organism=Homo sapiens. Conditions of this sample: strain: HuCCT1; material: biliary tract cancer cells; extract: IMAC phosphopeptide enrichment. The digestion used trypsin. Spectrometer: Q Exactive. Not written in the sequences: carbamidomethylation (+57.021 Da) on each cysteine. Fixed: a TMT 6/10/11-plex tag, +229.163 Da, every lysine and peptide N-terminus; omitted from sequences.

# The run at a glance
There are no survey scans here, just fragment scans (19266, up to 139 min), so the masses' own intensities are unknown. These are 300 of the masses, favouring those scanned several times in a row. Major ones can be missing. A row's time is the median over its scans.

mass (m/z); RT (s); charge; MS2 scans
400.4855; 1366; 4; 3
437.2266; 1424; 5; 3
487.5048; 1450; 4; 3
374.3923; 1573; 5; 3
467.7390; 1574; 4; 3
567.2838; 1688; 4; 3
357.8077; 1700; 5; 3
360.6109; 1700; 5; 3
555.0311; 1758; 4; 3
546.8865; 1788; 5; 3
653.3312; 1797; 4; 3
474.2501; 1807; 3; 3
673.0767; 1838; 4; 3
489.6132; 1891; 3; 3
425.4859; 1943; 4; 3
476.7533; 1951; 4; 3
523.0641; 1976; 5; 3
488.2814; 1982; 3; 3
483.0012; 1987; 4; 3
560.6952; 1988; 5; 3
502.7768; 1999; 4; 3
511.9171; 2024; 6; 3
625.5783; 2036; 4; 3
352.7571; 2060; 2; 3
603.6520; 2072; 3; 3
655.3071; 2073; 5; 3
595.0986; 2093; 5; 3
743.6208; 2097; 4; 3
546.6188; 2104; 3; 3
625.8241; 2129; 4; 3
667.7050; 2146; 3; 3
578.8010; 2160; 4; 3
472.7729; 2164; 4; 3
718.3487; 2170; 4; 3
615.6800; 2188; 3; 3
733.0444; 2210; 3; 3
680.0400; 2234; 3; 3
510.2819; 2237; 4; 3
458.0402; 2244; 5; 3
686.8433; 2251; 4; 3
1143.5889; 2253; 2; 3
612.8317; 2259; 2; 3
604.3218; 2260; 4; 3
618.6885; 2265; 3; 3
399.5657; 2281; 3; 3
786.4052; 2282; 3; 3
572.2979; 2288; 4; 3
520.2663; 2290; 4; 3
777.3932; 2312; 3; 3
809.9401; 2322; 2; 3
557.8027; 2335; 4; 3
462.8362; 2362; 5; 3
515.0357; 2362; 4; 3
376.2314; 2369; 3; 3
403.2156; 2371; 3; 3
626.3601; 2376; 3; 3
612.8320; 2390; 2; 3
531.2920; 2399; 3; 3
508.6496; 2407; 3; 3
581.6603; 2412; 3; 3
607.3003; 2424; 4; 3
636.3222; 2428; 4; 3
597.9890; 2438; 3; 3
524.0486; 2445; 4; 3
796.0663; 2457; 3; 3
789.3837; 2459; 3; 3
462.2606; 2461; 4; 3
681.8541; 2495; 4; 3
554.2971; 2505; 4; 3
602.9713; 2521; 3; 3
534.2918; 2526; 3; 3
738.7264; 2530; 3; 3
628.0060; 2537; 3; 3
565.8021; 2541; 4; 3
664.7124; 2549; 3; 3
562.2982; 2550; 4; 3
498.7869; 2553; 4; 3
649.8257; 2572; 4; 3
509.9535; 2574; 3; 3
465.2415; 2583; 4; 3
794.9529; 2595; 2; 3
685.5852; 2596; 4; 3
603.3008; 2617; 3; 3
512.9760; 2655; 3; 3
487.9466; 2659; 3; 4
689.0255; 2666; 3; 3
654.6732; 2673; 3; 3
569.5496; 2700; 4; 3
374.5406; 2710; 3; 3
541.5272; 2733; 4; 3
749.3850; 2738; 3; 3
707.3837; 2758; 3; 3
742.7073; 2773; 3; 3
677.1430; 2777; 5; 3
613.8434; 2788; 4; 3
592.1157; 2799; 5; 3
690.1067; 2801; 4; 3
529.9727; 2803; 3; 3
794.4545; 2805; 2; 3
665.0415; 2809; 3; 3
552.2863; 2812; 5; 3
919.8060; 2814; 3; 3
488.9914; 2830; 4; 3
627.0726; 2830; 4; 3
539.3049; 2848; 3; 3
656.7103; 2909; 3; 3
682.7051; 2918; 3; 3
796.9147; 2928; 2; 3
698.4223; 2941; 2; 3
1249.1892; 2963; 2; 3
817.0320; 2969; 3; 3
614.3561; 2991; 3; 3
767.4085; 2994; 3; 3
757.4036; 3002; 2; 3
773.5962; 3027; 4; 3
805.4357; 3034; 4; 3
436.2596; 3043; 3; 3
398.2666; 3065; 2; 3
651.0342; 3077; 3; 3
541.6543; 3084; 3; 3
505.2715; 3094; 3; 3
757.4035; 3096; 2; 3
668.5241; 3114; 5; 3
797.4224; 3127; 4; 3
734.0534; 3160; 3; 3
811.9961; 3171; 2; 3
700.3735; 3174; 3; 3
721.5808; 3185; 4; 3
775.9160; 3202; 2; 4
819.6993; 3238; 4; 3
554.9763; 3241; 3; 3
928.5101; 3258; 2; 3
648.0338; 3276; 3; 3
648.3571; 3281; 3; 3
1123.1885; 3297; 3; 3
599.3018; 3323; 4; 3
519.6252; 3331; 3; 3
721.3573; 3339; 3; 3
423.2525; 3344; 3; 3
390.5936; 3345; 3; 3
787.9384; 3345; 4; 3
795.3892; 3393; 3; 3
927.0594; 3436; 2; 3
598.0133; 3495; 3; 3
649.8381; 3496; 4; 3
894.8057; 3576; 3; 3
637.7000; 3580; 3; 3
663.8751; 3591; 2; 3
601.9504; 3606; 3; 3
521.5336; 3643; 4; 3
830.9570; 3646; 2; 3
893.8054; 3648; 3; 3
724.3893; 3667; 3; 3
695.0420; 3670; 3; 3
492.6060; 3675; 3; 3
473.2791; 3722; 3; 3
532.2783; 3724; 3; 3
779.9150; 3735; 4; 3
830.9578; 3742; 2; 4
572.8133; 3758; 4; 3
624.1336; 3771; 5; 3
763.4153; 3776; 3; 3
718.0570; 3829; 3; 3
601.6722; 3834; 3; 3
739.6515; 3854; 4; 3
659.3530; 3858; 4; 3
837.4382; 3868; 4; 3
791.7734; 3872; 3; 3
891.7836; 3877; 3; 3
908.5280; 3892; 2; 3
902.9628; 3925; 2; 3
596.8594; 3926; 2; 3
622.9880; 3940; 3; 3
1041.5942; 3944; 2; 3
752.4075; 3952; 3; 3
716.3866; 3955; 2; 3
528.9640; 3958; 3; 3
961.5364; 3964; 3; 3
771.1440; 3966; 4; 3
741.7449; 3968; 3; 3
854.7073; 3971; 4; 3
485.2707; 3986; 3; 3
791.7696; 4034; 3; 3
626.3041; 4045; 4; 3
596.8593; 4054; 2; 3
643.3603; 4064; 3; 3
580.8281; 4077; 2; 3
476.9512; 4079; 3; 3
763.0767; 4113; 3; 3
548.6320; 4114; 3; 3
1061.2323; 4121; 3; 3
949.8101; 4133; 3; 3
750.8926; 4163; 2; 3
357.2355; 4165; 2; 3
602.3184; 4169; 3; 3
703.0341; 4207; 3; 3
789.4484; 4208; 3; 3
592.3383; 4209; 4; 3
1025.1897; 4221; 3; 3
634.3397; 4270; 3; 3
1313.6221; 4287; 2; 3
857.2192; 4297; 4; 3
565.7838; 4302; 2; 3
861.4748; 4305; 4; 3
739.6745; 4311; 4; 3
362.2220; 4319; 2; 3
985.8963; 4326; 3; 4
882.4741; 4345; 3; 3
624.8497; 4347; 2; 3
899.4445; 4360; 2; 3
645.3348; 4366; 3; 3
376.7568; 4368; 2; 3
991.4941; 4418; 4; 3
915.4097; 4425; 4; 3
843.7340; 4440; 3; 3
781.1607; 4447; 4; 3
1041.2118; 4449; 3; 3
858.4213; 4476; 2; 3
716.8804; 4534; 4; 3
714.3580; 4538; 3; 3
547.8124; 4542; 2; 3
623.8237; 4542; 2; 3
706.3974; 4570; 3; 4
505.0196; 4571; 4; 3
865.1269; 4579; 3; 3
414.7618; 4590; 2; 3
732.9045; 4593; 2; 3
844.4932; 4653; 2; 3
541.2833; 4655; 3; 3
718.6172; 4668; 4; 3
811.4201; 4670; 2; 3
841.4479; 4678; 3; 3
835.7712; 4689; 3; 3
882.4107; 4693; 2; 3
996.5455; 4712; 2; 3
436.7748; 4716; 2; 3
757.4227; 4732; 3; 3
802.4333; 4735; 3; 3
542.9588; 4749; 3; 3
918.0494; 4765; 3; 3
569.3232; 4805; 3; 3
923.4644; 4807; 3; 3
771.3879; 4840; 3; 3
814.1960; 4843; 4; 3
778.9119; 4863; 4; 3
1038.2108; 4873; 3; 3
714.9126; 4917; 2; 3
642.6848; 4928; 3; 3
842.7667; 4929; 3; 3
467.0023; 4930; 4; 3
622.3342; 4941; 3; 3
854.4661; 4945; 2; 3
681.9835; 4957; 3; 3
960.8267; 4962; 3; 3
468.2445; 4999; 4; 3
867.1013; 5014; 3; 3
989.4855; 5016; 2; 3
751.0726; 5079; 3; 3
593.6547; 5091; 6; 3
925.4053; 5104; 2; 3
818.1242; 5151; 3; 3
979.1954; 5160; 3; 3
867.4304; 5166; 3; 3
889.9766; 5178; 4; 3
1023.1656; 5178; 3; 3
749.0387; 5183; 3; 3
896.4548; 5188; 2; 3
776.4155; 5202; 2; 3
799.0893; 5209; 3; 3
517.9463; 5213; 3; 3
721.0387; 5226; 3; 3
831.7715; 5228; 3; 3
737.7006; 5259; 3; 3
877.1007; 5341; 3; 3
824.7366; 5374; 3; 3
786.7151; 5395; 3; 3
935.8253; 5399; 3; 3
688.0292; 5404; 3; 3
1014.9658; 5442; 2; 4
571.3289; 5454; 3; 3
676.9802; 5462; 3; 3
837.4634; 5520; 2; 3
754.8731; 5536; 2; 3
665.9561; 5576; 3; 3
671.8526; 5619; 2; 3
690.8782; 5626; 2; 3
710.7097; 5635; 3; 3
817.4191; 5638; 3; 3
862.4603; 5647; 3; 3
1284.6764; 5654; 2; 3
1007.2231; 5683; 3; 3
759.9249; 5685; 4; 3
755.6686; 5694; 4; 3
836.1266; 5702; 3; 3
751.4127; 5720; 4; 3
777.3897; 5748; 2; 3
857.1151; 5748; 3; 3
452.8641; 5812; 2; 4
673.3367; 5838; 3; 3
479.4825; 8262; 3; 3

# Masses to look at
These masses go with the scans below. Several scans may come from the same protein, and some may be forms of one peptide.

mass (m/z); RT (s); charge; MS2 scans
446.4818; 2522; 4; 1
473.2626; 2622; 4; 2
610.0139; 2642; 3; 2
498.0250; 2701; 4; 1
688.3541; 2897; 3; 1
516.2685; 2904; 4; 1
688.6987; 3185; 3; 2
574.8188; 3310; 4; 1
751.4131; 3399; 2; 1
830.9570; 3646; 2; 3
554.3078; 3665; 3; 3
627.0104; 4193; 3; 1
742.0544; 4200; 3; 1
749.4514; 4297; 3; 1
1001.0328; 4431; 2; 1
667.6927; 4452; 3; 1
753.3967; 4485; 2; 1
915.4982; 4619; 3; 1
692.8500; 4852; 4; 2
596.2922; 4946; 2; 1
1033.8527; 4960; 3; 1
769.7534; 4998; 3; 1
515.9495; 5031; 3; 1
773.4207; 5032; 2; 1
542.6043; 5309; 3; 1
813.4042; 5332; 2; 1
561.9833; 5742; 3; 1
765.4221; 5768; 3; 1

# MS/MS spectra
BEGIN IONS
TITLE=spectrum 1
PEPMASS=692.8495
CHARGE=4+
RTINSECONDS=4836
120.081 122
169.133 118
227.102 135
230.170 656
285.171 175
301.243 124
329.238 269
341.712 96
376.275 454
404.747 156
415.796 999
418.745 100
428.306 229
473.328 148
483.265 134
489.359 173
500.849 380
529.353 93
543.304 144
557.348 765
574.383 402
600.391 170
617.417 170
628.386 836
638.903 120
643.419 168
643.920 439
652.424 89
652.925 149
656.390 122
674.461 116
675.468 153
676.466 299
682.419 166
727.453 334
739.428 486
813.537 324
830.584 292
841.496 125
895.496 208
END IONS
What each peak is: 376.275 y1; 830.584 y3; 415.796 y3^2; 500.849 y5^2; 574.383 y6^2; 638.903 y7^2; 682.419 y8^2; 329.238 b1; 428.306 b2; 557.348 b3; 628.386 b4; 727.453 b5; 841.496 b6; 301.243 a1; 529.353 a3; 600.391 a4; 120.081 Imm-F; 230.170 intact tag
Interpretation: VVEAVNS[Phospho]DS[Phospho]DSEFGIPKK
Probability: 0.80
Lower-ranked matches: VVEAVNSDS[Phospho]DS[Phospho]EFGIPKK 0.10; VVEAVNS[Phospho]DSDS[Phospho]EFGIPKK 0.05
Same sequence; the site is what is uncertain.
Source protein: DNA topoisomerase 2-beta (TOP2B, Q02880)

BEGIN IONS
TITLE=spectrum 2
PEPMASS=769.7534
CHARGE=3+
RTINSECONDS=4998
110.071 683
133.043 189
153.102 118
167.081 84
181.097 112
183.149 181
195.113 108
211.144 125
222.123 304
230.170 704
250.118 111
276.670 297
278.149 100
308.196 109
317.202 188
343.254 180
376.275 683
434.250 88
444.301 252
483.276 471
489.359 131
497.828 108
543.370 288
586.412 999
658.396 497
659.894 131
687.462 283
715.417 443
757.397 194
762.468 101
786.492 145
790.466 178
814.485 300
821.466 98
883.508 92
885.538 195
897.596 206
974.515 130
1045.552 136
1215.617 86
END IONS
What each peak is: 376.275 y1; 489.359 y2; 586.412 y3; 687.462 y4; 897.596 y6; 497.828 y7^2; 343.254 b1; 444.301 b2; 543.370 b3; 658.396 b4; 715.417 b5; 814.485 b6; 974.515 b7; 1045.552 b8; 1215.617 b10-H3PO4; 786.492 a6; 183.149 int PL-CO; 195.113 int PP; 211.144 int PL; 308.196 int PPL; 133.043 Imm-C(cam); 230.170 intact tag
Interpretation: LTVN[Deamidated]GVCAS[Phospho]TPPLTPIK
Probability: 0.90
Lower-ranked matches: none found
Source protein: ERBB receptor feedback inhibitor 1 (ERRFI1, Q9UJM3)

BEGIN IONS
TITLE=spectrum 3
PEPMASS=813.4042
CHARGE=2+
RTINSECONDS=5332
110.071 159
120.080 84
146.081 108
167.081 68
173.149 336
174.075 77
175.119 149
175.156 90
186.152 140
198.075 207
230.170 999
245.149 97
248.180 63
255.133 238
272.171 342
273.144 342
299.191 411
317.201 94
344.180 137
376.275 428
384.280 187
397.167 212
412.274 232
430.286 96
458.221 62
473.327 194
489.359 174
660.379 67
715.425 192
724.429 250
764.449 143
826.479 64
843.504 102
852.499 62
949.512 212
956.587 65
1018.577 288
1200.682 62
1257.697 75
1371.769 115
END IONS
What each peak is: 376.275 y1; 489.359 y2; 852.499 y5; 397.167 b1; 1018.577 y7-H3PO4; 412.274 b2-H3PO4; 120.080 Imm-F; 230.170 intact tag
Interpretation: S[Phospho]LPS[Phospho]FSEIK
Probability: 0.95
Lower-ranked matches: none found
Source protein: Histamine H1 receptor (HRH1, P35367)

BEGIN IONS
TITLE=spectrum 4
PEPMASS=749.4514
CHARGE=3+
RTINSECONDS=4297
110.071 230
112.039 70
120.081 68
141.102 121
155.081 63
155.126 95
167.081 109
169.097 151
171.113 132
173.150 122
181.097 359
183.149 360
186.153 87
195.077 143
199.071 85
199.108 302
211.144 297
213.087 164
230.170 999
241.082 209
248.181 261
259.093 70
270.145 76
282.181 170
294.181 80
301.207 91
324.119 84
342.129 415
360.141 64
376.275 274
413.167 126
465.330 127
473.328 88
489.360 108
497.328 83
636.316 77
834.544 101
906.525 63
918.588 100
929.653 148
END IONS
What each peak is: none
Interpretation: unknown

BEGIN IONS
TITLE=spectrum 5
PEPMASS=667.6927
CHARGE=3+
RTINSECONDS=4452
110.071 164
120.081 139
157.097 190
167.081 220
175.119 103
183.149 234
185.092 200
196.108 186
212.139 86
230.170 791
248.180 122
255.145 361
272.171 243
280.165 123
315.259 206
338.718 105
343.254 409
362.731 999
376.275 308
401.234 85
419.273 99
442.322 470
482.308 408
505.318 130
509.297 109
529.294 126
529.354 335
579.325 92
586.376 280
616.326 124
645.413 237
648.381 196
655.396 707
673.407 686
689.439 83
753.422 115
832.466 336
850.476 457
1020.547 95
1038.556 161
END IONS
What each peak is: 175.119 y1; 272.171 y2; 482.308 y4; 753.422 y7; 850.476 y8; 343.254 b1; 442.322 b2; 529.354 b3; 586.376 b4; 673.407 b5; 255.145 y2-NH3; 648.381 y6-H2O; 832.466 y8-H2O; 1020.547 y10-H3PO4; 655.396 b5-H2O; 315.259 a1; 645.413 a5; 157.097 int SP-CO; 167.081 int SP-H2O; 185.092 int SP; 230.170 intact tag
Interpretation: IVSGSPIST[Phospho]PSPSPLPR
Probability: 0.60
Lower-ranked matches: IVSGSPIS[Phospho]TPSPSPLPR 0.20; IVSGS[Phospho]PISTPSPSPLPR 0.15
Same sequence; the site is what is uncertain.
Source protein: YEATS domain-containing protein 2 (YEATS2, Q9ULM3)

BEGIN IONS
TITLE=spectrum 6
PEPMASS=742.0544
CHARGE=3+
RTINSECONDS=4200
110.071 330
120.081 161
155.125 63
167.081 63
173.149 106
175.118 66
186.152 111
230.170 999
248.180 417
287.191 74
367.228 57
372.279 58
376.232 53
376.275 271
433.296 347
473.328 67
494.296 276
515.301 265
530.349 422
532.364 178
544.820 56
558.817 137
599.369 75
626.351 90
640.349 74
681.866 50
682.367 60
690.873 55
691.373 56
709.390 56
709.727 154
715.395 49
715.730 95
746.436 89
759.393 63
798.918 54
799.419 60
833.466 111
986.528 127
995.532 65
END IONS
What each peak is: 376.275 y1; 433.296 y2; 530.349 y3; 287.191 b1; 515.301 b3; 494.296 b5^2; 558.817 b6^2; 640.349 b7^2; 690.873 b8^2; 599.369 y4-H3PO4; 746.436 y5-H3PO4; 681.866 b8-H2O^2; 798.918 b10-H3PO4^2; 372.279 a2; 709.390 precursor-H3PO4^3; 120.081 Imm-F; 230.170 intact tag; 682.367 b8-H2O^2 M+1; 691.373 b8^2 M+1; 799.419 b10-H3PO4^2 M+1
Interpretation: GLDKDEYTFS[Phospho]PGK
Probability: 0.98
Lower-ranked matches: none found
Source protein: DNA topoisomerase 2-beta (TOP2B, Q02880)

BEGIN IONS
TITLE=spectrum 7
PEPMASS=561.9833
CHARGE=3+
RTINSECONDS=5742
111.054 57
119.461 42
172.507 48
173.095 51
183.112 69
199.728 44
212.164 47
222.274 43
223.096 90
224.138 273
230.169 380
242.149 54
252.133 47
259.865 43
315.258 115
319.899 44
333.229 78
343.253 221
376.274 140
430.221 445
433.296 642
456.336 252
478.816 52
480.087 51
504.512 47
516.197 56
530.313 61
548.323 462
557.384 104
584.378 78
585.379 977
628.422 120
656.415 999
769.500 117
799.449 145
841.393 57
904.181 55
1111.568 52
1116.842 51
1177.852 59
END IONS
What each peak is: 376.274 y1; 433.296 y2; 548.323 y3; 343.253 b1; 456.336 b2; 585.379 b3; 656.415 b4; 769.500 b5; 530.313 y3-H2O; 315.258 a1; 557.384 a3; 628.422 a4; 230.169 intact tag
Interpretation: LLEAIS[Phospho]SLDGK
Probability: 0.60
Lower-ranked matches: LLEAISS[Phospho]LDGK 0.40
Same sequence; the site is what is uncertain.
Source protein: U3 small nucleolar RNA-associated protein 14 homolog A (UTP14A, Q9BVJ6)

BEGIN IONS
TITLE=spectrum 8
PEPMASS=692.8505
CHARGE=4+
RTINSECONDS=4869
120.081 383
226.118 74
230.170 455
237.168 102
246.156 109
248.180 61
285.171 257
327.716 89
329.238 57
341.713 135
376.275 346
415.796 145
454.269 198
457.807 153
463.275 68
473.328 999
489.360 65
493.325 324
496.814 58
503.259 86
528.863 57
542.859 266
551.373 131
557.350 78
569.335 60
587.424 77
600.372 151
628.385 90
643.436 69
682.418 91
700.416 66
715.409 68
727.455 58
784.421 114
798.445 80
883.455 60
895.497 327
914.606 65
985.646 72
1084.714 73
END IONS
What each peak is: 376.275 y1; 473.328 y2; 237.168 y2^2; 643.436 y4; 587.424 b1; 914.606 b4; 457.807 b4^2; 985.646 b5; 493.325 b5^2; 1084.714 b6; 542.859 b6^2; 120.081 Imm-F; 230.170 intact tag
Interpretation: KVVEAVNSDS[Phospho]DS[Phospho]EFGIPK
Probability: 0.35
Lower-ranked matches: KVVEAVNS[Phospho]DSDS[Phospho]EFGIPK 0.30; KVVEAVNS[Phospho]DS[Phospho]DSEFGIPK 0.25
Same sequence; the site is what is uncertain.
Source protein: DNA topoisomerase 2-beta (TOP2B, Q02880)

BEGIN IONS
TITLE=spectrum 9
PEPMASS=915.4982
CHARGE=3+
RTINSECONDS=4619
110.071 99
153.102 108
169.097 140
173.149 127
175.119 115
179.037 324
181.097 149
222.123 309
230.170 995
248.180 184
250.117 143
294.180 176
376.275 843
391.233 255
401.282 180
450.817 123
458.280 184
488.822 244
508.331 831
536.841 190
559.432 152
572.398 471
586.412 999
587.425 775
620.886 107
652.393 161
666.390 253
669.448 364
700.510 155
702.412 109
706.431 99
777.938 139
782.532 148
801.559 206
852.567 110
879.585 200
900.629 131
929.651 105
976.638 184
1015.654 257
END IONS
What each peak is: 376.275 y1; 586.412 y3; 587.425 b1; 700.510 b2; 801.559 b3; 401.282 b3^2; 900.629 b4; 450.817 b4^2; 669.448 y4-H3PO4; 782.532 y5-H3PO4; 879.585 y6-H3PO4; 976.638 y7-H3PO4; 488.822 y7-H3PO4^2; 559.432 a1; 230.170 intact tag
Interpretation: KLTVNGVCAST[Phospho]PPLT[Phospho]PIK isolated at M+1
Probability: 0.45
Lower-ranked matches: KLTVNGVCAS[Phospho]TPPLT[Phospho]PIK isolated at M+1 0.15; KLTVN[Deamidated]GVCAS[Phospho]T[Phospho]PPLTPIK 0.05; none of these 0.35
Source protein: ERBB receptor feedback inhibitor 1 (ERRFI1, Q9UJM3), if the peptide is right

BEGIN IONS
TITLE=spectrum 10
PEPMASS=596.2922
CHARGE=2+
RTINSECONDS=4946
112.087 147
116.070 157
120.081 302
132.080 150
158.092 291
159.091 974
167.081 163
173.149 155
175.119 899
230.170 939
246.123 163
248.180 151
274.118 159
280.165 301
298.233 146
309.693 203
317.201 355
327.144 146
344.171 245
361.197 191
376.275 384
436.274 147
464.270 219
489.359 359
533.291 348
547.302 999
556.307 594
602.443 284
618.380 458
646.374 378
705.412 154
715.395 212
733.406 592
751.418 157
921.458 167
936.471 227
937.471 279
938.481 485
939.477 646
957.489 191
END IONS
What each peak is: 175.119 y1; 361.197 y2; 317.201 b1; 464.270 b2; 158.092 y1-NH3; 344.171 y2-NH3; 533.291 b3-H3PO4; 646.374 b4-H3PO4; 733.406 b5-H3PO4; 436.274 a2; 547.302 precursor-H3PO4^2; 246.123 int SW-CO; 274.118 int SW; 112.087 Imm-R-NH3; 120.081 Imm-F; 159.091 Imm-W; 230.170 intact tag
Interpretation: SFS[Phospho]LSWR
Probability: 0.85
Lower-ranked matches: SFSLS[Phospho]WR 0.10
Same sequence; the site is what is uncertain.
Source protein: Ral GTPase-activating protein subunit alpha-2 (RALGAPA2, Q2PPJ7)

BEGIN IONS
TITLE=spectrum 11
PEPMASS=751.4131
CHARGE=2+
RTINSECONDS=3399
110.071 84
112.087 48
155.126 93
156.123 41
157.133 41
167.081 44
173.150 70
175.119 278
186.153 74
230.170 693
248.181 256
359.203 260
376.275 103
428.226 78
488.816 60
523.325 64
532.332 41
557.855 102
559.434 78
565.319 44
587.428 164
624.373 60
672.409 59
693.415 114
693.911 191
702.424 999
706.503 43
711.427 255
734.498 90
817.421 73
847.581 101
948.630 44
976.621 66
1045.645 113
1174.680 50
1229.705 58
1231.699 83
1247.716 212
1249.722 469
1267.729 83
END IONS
What each peak is: 175.119 y1; 359.203 y3; 587.428 b1; 734.498 b2; 847.581 b3; 976.621 b4; 488.816 b4^2; 428.226 y4-H3PO4; 817.421 y7-H3PO4; 1045.645 b5-H3PO4; 523.325 b5-H3PO4^2; 559.434 a1; 706.503 a2; 948.630 a4; 702.424 precursor-H3PO4^2; 112.087 Imm-R-NH3; 230.170 intact tag
Interpretation: KFLES[Phospho]PSR
Probability: 0.99
Lower-ranked matches: none found
Source protein: YEATS domain-containing protein 2 (YEATS2, Q9ULM3)

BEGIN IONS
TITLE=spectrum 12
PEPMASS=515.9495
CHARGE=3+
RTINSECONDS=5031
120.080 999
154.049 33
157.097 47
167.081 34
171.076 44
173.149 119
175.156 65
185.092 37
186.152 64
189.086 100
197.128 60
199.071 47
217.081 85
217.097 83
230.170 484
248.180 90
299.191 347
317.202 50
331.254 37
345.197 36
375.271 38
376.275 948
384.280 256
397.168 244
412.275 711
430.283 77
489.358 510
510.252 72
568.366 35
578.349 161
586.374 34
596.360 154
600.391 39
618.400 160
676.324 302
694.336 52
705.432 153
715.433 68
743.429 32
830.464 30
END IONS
Relative to scan 3, the neutral mass is about 79.97 Da lighter. The peaks in common include scan 3's b1, y1 and y2.
What each peak is: 376.275 y1; 489.358 y2; 618.400 y3; 705.432 y4; 397.168 b1; 510.252 b2; 694.336 b4; 600.391 y3-H2O; 412.275 b2-H3PO4; 596.360 b4-H3PO4; 676.324 b4-H2O; 743.429 b5-H3PO4; 830.464 b6-H3PO4; 157.097 int PS-CO; 167.081 int PS-H2O; 185.092 int PS; 189.086 int SE-CO; 199.071 int SE-H2O; 217.081 int SE; 120.080 Imm-F; 230.170 intact tag
Interpretation: S[Phospho]LPSFSEIK
Probability: 0.98
Lower-ranked matches: none found
Source protein: Histamine H1 receptor (HRH1, P35367)

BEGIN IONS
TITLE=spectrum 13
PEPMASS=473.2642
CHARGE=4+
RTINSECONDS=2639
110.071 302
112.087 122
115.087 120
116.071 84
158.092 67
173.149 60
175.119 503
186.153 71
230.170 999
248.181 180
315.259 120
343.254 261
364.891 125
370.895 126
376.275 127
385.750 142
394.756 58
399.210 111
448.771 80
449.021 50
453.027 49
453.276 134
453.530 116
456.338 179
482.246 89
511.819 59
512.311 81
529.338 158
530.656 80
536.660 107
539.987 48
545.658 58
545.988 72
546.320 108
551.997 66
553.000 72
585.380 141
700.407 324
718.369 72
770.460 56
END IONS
What each peak is: 175.119 y1; 399.210 y3; 343.254 b1; 456.338 b2; 585.380 b3; 700.407 b4; 529.338 b5^2; 158.092 y1-NH3; 482.246 y4-H3PO4; 315.259 a1; 448.771 precursor-H3PO4^4; 110.071 Imm-H; 112.087 Imm-R-NH3; 230.170 intact tag; 449.021 precursor-H3PO4^4 M+1
Interpretation: LIEDKPRT[Phospho]SHR
Probability: 0.85
Lower-ranked matches: LIEDKPRTS[Phospho]HR 0.10
Same sequence; the site is what is uncertain.
Source protein: Serine/arginine-rich splicing factor 6 (SRSF6, Q13247)

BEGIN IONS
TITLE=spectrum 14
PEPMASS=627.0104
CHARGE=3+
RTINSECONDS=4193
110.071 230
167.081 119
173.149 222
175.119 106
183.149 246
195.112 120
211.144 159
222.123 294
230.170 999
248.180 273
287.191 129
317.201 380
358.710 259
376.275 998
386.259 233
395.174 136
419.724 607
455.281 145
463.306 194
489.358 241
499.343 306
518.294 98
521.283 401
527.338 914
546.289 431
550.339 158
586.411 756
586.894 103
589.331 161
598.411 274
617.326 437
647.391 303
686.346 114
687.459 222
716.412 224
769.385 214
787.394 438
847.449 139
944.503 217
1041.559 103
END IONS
Relative to scan 2, the neutral mass is about 428.23 Da lighter. The peaks in common include scan 2's y1, y2, y3 and y4. Moved by the same mass: that scan's b5 to 287.191 (b1 here), b6 to 386.259 (b2 here), b7 to 546.289 (b3 here), b8 to 617.326 (b4 here).
What each peak is: 376.275 y1; 489.358 y2; 586.411 y3; 687.459 y4; 287.191 b1; 386.259 b2; 546.289 b3; 617.326 b4; 686.346 b5-H2O; 787.394 b6-H3PO4; 518.294 a3; 589.331 a4; 230.170 intact tag
Interpretation: GVCAST[Phospho]PPLTPIK
Probability: 0.80
Lower-ranked matches: GVCAS[Phospho]TPPLTPIK 0.20
Same sequence; the site is what is uncertain.
Source protein: ERBB receptor feedback inhibitor 1 (ERRFI1, Q9UJM3)

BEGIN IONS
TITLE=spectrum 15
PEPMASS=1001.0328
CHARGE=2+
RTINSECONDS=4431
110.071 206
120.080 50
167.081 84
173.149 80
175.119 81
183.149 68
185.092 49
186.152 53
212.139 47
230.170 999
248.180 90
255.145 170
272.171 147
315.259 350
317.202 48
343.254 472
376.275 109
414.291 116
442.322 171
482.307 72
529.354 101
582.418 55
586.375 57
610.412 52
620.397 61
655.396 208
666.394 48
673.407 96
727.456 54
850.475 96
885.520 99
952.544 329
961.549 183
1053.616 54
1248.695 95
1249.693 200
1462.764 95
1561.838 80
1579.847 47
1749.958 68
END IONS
What each peak is: 175.119 y1; 272.171 y2; 482.307 y4; 666.394 y6; 850.475 y8; 1248.695 y12; 343.254 b1; 442.322 b2; 529.354 b3; 586.375 b4; 255.145 y2-NH3; 655.396 b5-H3PO4; 1053.616 b9-H3PO4; 315.259 a1; 230.170 intact tag
Interpretation: IVSGS[Phospho]PISTPSPSPLPR
Probability: 0.55
Lower-ranked matches: IVSGSPIST[Phospho]PSPSPLPR 0.30; IVSGSPIS[Phospho]TPSPSPLPR 0.10
Same sequence; the site is what is uncertain.
Source protein: YEATS domain-containing protein 2 (YEATS2, Q9ULM3)

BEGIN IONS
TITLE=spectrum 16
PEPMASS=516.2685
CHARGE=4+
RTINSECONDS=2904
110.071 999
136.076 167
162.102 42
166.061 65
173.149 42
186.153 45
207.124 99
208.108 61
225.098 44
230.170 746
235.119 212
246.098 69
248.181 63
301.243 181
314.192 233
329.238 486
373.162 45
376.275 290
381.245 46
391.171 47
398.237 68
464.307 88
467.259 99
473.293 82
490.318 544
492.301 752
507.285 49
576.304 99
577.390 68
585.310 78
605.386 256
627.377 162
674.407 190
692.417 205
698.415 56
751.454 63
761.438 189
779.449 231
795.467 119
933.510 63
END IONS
What each peak is: 376.275 y1; 490.318 y2; 627.377 y3; 314.192 y3^2; 698.415 y4; 795.467 y5; 398.237 y5^2; 329.238 b1; 492.301 b2; 605.386 b3; 692.417 b4; 779.449 b5; 507.285 b7^2; 473.293 y2-NH3; 674.407 b4-H2O; 761.438 b5-H2O; 585.310 b9-H3PO4^2; 301.243 a1; 464.307 a2; 577.390 a3; 751.454 a5; 207.124 int PH-CO; 225.098 int HS; 235.119 int PH; 110.071 Imm-H; 136.076 Imm-Y; 230.170 intact tag
Interpretation: VYISSPHSS[Phospho]PAHNK
Probability: 0.65
Lower-ranked matches: VYISSPHS[Phospho]SPAHNK 0.35
Same sequence; the site is what is uncertain.
Source protein: WD repeat-containing protein 11 (WDR11, Q9BZH6)

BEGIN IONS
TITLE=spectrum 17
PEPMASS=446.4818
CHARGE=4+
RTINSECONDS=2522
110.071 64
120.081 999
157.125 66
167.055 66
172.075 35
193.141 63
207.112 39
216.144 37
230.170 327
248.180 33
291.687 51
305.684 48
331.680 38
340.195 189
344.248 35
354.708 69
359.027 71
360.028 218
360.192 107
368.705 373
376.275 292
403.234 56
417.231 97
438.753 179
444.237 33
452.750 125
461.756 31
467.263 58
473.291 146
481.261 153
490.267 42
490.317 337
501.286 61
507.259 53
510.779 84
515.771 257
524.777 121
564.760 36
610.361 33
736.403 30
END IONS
What each peak is: 376.275 y1; 490.317 y2; 610.361 b3; 305.684 b3^2; 473.291 y2-NH3; 340.195 b4-H3PO4^2; 736.403 b5-H3PO4; 368.705 b5-H3PO4^2; 417.231 b6-H3PO4^2; 452.750 b7-H3PO4^2; 481.261 b8-H3PO4^2; 524.777 b9-H3PO4^2; 564.760 b9-H2O^2; 110.071 Imm-H; 120.081 Imm-F; 230.170 intact tag
Interpretation: RSHS[Phospho]GPAGSFNK
Probability: 0.99
Lower-ranked matches: none found
Source protein: ERBB receptor feedback inhibitor 1 (ERRFI1, Q9UJM3)

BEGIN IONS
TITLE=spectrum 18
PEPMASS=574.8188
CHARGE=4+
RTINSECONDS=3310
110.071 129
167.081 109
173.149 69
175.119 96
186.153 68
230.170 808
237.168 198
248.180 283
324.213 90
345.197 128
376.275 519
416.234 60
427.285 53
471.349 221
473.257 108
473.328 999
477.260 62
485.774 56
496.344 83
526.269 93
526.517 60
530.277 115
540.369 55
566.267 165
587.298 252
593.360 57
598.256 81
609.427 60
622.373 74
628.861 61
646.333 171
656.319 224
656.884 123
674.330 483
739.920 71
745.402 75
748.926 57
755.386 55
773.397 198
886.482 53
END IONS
What each peak is: 376.275 y1; 473.328 y2; 237.168 y2^2; 345.197 b1; 416.234 b2; 473.257 b3; 530.277 b4; 587.298 b5; 674.330 b6; 773.397 b7; 886.482 b8; 622.373 b9^2; 656.319 b6-H2O; 755.386 b7-H2O; 656.884 b10-H3PO4^2; 748.926 b12-H3PO4^2; 646.333 a6; 745.402 a7; 471.349 int LK; 230.170 intact tag
Interpretation: DAGGGSVLKS[Phospho]PSQTPK
Probability: 0.85
Lower-ranked matches: DAGGGSVLKSPSQT[Phospho]PK 0.05; DAGGGSVLKSPS[Phospho]QTPK 0.05
Same sequence; the site is what is uncertain.
Source protein: Histamine H1 receptor (HRH1, P35367)

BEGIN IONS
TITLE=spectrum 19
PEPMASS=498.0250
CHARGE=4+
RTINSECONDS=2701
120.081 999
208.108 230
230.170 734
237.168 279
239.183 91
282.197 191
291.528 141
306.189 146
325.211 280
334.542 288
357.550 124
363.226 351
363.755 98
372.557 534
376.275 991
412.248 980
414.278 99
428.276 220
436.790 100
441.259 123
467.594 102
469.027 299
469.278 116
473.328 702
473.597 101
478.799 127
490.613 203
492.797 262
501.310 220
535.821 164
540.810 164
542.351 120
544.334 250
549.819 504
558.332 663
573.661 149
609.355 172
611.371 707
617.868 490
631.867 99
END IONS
What each peak is: 376.275 y1; 473.328 y2; 237.168 y2^2; 436.790 b3^2; 291.528 b3^3; 501.310 b4^2; 334.542 b4^3; 558.332 b5^2; 372.557 b5^3; 631.867 b6^2; 542.351 y3-H3PO4; 363.755 b2-NH3^2; 428.276 b3-NH3^2; 492.797 b4-NH3^2; 549.819 b5-NH3^2; 120.081 Imm-F; 230.170 intact tag
Interpretation: RKEENFSS[Phospho]PK
Probability: 0.90
Lower-ranked matches: RKEENFS[Phospho]SPK 0.05
Same sequence; the site is what is uncertain.
Source protein: Structural maintenance of chromosomes protein 6 (SMC6, Q96SB8)

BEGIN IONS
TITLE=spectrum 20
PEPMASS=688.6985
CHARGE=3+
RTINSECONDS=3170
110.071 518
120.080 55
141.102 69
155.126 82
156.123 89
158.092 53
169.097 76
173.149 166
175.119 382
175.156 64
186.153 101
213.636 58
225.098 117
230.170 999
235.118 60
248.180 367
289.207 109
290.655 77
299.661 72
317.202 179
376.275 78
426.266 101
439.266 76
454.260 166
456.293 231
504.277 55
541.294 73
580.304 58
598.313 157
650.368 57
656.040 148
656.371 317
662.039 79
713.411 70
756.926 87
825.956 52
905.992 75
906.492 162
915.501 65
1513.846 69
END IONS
What each peak is: 175.119 y1; 456.293 y4; 317.202 b1; 454.260 b2; 541.294 b3; 598.313 b4; 299.661 b4^2; 158.092 y1-NH3; 439.266 y4-NH3; 713.411 y12-H3PO4^2; 756.926 y13-H3PO4^2; 580.304 b4-H2O; 290.655 b4-H2O^2; 289.207 a1; 426.266 a2; 656.040 precursor-H3PO4^3; 141.102 int PA-CO; 169.097 int PA; 225.098 int HS; 110.071 Imm-H; 120.080 Imm-F; 230.170 intact tag; 656.371 precursor-H3PO4^3 M+1
Interpretation: SHSGPAGS[Phospho]FNKPAIR
Probability: 0.90
Lower-ranked matches: none found
Source protein: ERBB receptor feedback inhibitor 1 (ERRFI1, Q9UJM3)

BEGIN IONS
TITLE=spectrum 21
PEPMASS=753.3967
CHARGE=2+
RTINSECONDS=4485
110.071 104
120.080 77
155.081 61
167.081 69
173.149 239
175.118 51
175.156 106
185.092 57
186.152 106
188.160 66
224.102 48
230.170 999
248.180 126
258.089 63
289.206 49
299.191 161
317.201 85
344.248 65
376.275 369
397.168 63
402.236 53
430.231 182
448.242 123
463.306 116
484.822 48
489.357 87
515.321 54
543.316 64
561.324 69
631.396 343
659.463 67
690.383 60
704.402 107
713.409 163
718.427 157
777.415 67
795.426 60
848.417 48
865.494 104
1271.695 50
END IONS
What each peak is: 376.275 y1; 463.306 y2; 631.396 y4; 718.427 y5; 865.494 y6; 397.168 b1; 430.231 b2-H3PO4; 543.316 b3-H3PO4; 690.383 b4-H3PO4; 777.415 b5-H3PO4; 704.402 precursor-H3PO4^2; 120.080 Imm-F; 230.170 intact tag
Interpretation: S[Phospho]MIFSPASK
Probability: 0.99
Lower-ranked matches: none found
Source protein: Stromal interaction molecule 2 (STIM2, Q9P246)

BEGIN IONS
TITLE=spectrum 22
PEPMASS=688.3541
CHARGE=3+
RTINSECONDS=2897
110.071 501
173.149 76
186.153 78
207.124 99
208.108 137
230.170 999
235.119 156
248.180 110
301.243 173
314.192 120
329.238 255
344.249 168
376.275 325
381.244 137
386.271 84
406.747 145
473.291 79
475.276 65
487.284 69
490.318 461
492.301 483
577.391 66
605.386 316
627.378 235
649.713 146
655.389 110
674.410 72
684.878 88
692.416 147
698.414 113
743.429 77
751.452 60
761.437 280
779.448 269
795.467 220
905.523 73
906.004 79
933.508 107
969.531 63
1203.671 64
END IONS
What each peak is: 376.275 y1; 490.318 y2; 627.378 y3; 314.192 y3^2; 698.414 y4; 795.467 y5; 969.531 y7; 329.238 b1; 492.301 b2; 605.386 b3; 692.416 b4; 473.291 y2-NH3; 674.410 b4-H2O; 761.437 b5-H3PO4; 301.243 a1; 577.391 a3; 207.124 int PH-CO; 235.119 int PH; 110.071 Imm-H; 230.170 intact tag
Interpretation: VYISS[Phospho]PHSSPAHNK isolated at M+1
Probability: 0.60
Lower-ranked matches: VYISSPHSS[Phospho]PAHNK isolated at M+1 0.20; VYISSPHS[Phospho]SPAHNK isolated at M+1 0.15
Same sequence; the site is what is uncertain.
Source protein: WD repeat-containing protein 11 (WDR11, Q9BZH6)

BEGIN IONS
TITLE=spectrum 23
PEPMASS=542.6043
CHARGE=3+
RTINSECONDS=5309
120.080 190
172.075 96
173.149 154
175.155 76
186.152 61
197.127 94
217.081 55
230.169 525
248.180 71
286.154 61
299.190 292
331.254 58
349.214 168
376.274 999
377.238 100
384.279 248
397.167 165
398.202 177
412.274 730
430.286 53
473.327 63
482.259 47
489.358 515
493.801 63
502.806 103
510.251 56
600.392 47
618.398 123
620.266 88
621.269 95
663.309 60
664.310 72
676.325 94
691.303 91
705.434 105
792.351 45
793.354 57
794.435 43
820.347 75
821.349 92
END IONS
The same neutral mass as scan 3, at another charge and at about the same time. Shared peaks include scan 3's b1, y1 and y2.
What each peak is: 376.274 y1; 489.358 y2; 618.398 y3; 705.434 y4; 397.167 b1; 510.251 b2; 600.392 y3-H2O; 412.274 b2-H3PO4; 676.325 b4-H3PO4; 482.259 a2; 217.081 int SE; 120.080 Imm-F; 230.169 intact tag
Interpretation: S[Phospho]LPS[Phospho]FSEIK
Probability: 0.95
Lower-ranked matches: none found
Source protein: Histamine H1 receptor (HRH1, P35367)

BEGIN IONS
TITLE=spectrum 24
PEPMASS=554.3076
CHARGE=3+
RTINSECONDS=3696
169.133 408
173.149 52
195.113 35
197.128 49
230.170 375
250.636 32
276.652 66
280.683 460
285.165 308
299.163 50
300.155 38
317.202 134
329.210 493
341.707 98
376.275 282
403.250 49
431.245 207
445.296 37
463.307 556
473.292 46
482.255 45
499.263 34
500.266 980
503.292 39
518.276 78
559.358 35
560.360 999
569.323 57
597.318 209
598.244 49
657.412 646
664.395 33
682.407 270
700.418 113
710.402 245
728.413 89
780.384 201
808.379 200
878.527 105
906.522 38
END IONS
What each peak is: 376.275 y1; 463.307 y2; 560.360 y3; 280.683 y3^2; 657.412 y4; 329.210 y4^2; 317.202 b1; 431.245 b2; 598.244 b3; 808.379 b5; 445.296 y2-H2O; 500.266 b3-H3PO4; 597.318 b4-H3PO4; 710.402 b5-H3PO4; 906.522 b7-H3PO4; 403.250 a2; 780.384 a5; 169.133 int PV-CO; 195.113 int PP; 197.128 int PV; 230.170 intact tag
Interpretation: SNS[Phospho]PLPVPPSK
Probability: 0.99
Lower-ranked matches: none found
Source protein: Serine/arginine-rich splicing factor 6 (SRSF6, Q13247)

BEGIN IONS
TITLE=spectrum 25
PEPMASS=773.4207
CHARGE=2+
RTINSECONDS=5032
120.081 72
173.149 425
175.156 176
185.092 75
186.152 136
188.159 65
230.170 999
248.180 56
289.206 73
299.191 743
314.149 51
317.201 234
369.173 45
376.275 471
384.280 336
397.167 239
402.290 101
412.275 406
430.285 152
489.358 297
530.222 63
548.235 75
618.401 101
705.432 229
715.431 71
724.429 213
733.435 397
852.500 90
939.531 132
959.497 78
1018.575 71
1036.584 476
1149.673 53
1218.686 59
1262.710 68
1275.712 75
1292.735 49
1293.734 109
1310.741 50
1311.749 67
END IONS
The same neutral mass as scan 12, at another charge and at about the same time. Recurring here: that scan's b1, y1, y2, y3 and y4.
What each peak is: 376.275 y1; 489.358 y2; 618.401 y3; 705.432 y4; 852.500 y5; 939.531 y6; 1036.584 y7; 1149.673 y8; 397.167 b1; 1018.575 y7-H2O; 412.275 b2-H3PO4; 959.497 b7-H3PO4; 369.173 a1; 724.429 precursor-H3PO4^2; 548.235 int PSFSE; 120.081 Imm-F; 230.170 intact tag
Interpretation: S[Phospho]LPSFSEIK
Probability: 0.99
Lower-ranked matches: none found
Source protein: Histamine H1 receptor (HRH1, P35367)

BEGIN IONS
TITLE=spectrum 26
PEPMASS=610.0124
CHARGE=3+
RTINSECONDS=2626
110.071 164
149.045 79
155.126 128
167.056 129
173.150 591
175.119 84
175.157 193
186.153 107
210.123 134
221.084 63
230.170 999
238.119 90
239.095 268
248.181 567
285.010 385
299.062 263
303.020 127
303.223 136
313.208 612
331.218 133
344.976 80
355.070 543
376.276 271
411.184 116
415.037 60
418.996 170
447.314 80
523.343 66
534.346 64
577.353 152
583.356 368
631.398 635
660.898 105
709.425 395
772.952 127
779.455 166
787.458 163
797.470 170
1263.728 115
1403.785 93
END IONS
What each peak is: 376.276 y1; 447.314 y2; 534.346 y3; 631.398 y4; 523.343 y6^2; 660.898 y9^2; 709.425 y10^2; 411.184 b1; 577.353 precursor-H3PO4^3; 230.170 intact tag
Interpretation: T[Phospho]PTSSGKPSAK
Probability: 0.98
Lower-ranked matches: none found
Source protein: DNA topoisomerase 2-beta (TOP2B, Q02880)

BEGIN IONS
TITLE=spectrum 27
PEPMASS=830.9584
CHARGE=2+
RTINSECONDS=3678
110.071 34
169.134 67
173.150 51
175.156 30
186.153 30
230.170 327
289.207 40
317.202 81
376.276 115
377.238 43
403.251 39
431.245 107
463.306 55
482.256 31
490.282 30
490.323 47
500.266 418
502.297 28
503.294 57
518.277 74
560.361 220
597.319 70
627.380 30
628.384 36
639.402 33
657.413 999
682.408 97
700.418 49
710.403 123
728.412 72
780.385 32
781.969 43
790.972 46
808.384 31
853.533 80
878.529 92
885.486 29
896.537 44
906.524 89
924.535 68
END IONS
Same neutral mass as scan 24, at another charge and at about the same time. Shared peaks include that scan's b1, b2, b5, y1, y2, y3 and y4.
What each peak is: 376.276 y1; 463.306 y2; 560.361 y3; 657.413 y4; 853.533 y6; 317.202 b1; 431.245 b2; 808.384 b5; 639.402 y4-H2O; 500.266 b3-H3PO4; 597.319 b4-H3PO4; 710.403 b5-H3PO4; 906.524 b7-H3PO4; 289.207 a1; 403.251 a2; 780.385 a5; 781.969 precursor-H3PO4^2; 230.170 intact tag
Interpretation: SNS[Phospho]PLPVPPSK
Probability: 0.99
Lower-ranked matches: none found
Source protein: Serine/arginine-rich splicing factor 6 (SRSF6, Q13247)

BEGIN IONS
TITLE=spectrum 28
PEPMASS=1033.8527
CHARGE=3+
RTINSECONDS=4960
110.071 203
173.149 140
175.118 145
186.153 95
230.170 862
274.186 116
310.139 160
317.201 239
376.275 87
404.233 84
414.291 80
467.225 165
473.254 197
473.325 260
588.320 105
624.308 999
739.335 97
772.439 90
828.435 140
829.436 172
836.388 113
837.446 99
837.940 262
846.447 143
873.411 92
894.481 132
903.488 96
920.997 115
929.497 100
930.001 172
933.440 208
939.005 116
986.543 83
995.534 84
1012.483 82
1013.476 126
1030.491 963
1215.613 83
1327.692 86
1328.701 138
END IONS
What each peak is: none
Interpretation: unassigned

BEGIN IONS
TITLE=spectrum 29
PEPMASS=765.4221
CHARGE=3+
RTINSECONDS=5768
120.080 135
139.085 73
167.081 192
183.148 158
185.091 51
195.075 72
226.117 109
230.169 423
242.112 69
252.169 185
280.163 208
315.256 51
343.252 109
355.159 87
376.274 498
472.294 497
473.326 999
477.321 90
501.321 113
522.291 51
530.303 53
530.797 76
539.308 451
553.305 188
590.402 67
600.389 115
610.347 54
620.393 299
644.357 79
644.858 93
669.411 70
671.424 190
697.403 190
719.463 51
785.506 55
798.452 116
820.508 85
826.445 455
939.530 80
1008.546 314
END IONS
What each peak is: 376.274 y1; 473.326 y2; 620.393 y3; 719.463 y4; 820.508 y5; 343.252 b1; 472.294 b2; 697.403 b4; 826.445 b5; 939.530 b6; 1008.546 b7-H3PO4; 315.256 a1; 669.411 a4; 798.452 a5; 226.117 int PQ; 355.159 int EPQ; 120.080 Imm-F; 230.169 intact tag
Interpretation: LEPQELS[Phospho]PLSATVFPK
Probability: 0.98
Lower-ranked matches: none found
Source protein: GON-4-like protein (GON4L, Q3T8J9) (or a close relative)

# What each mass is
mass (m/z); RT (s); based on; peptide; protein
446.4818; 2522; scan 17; RSHS[Phospho]GPAGSFNK; ERRFI1
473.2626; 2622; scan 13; LIEDKPRT[Phospho]SHR (site uncertain); SRSF6
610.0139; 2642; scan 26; T[Phospho]PTSSGKPSAK; TOP2B
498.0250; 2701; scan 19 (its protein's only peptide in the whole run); RKEENFSS[Phospho]PK (site uncertain); SMC6 (rests on one peptide)
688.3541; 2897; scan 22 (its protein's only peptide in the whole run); VYISS[Phospho]PHSSPAHNK isolated at M+1 (site uncertain); WDR11 (rests on one peptide)
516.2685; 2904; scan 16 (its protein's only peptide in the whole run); VYISSPHSS[Phospho]PAHNK (site uncertain); WDR11 (rests on one peptide)
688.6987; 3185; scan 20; SHSGPAGS[Phospho]FNKPAIR; ERRFI1
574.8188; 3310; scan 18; DAGGGSVLKS[Phospho]PSQTPK (site uncertain); HRH1
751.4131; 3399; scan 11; KFLES[Phospho]PSR; YEATS2
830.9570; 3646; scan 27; SNS[Phospho]PLPVPPSK; SRSF6
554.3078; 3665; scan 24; SNS[Phospho]PLPVPPSK; SRSF6
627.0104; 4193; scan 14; GVCAST[Phospho]PPLTPIK (site uncertain); ERRFI1
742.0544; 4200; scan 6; GLDKDEYTFS[Phospho]PGK; TOP2B
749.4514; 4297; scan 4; unassigned; -
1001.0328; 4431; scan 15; IVSGS[Phospho]PISTPSPSPLPR (site uncertain); YEATS2
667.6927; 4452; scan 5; IVSGSPIST[Phospho]PSPSPLPR (site uncertain); YEATS2
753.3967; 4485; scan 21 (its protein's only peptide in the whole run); S[Phospho]MIFSPASK; STIM2 (rests on one peptide)
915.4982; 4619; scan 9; KLTVNGVCAST[Phospho]PPLT[Phospho]PIK isolated at M+1 (only a guess); ERRFI1, if the peptide is right
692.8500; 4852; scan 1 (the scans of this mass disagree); VVEAVNS[Phospho]DS[Phospho]DSEFGIPKK (site uncertain); TOP2B
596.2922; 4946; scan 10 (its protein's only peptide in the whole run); SFS[Phospho]LSWR (site uncertain); RALGAPA2 (rests on one peptide)
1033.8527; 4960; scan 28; unassigned; -
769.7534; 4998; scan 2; LTVN[Deamidated]GVCAS[Phospho]TPPLTPIK; ERRFI1
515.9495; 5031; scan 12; S[Phospho]LPSFSEIK; HRH1
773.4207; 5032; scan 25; S[Phospho]LPSFSEIK; HRH1
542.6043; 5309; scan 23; S[Phospho]LPS[Phospho]FSEIK; HRH1
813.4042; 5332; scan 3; S[Phospho]LPS[Phospho]FSEIK; HRH1
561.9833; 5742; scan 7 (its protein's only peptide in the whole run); LLEAIS[Phospho]SLDGK (site uncertain); UTP14A (rests on one peptide)
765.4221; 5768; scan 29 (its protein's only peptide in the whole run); LEPQELS[Phospho]PLSATVFPK; GON4L (or a close relative) (rests on one peptide)

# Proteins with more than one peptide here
- Scans 1, 6, 8 and 26: 4 peptides of DNA topoisomerase 2-beta (TOP2B, Q02880). These scans cover residues 1317-1327, 1415-1427 and 1515-1533 of its 1626 residues.
- Scans 2, 14, 17 and 20: 4 peptides of ERBB receptor feedback inhibitor 1 (ERRFI1, Q9UJM3). These scans cover residues 118-134 and 248-263 of its 462 residues. Scan 9 may belong here too.
- Scans 3, 12, 18, 23 and 25: 2 peptides of Histamine H1 receptor (HRH1, P35367). These scans cover residues 230-238 and 266-281 of its 487 residues.
- Scans 5, 11 and 15: 2 peptides of YEATS domain-containing protein 2 (YEATS2, Q9ULM3). These scans cover residues 114-121 and 461-477 of its 1422 residues.
- Scans 13, 24 and 27: 2 peptides of Serine/arginine-rich splicing factor 6 (SRSF6, Q13247). These scans cover residues 178-188 and 301-311 of its 344 residues.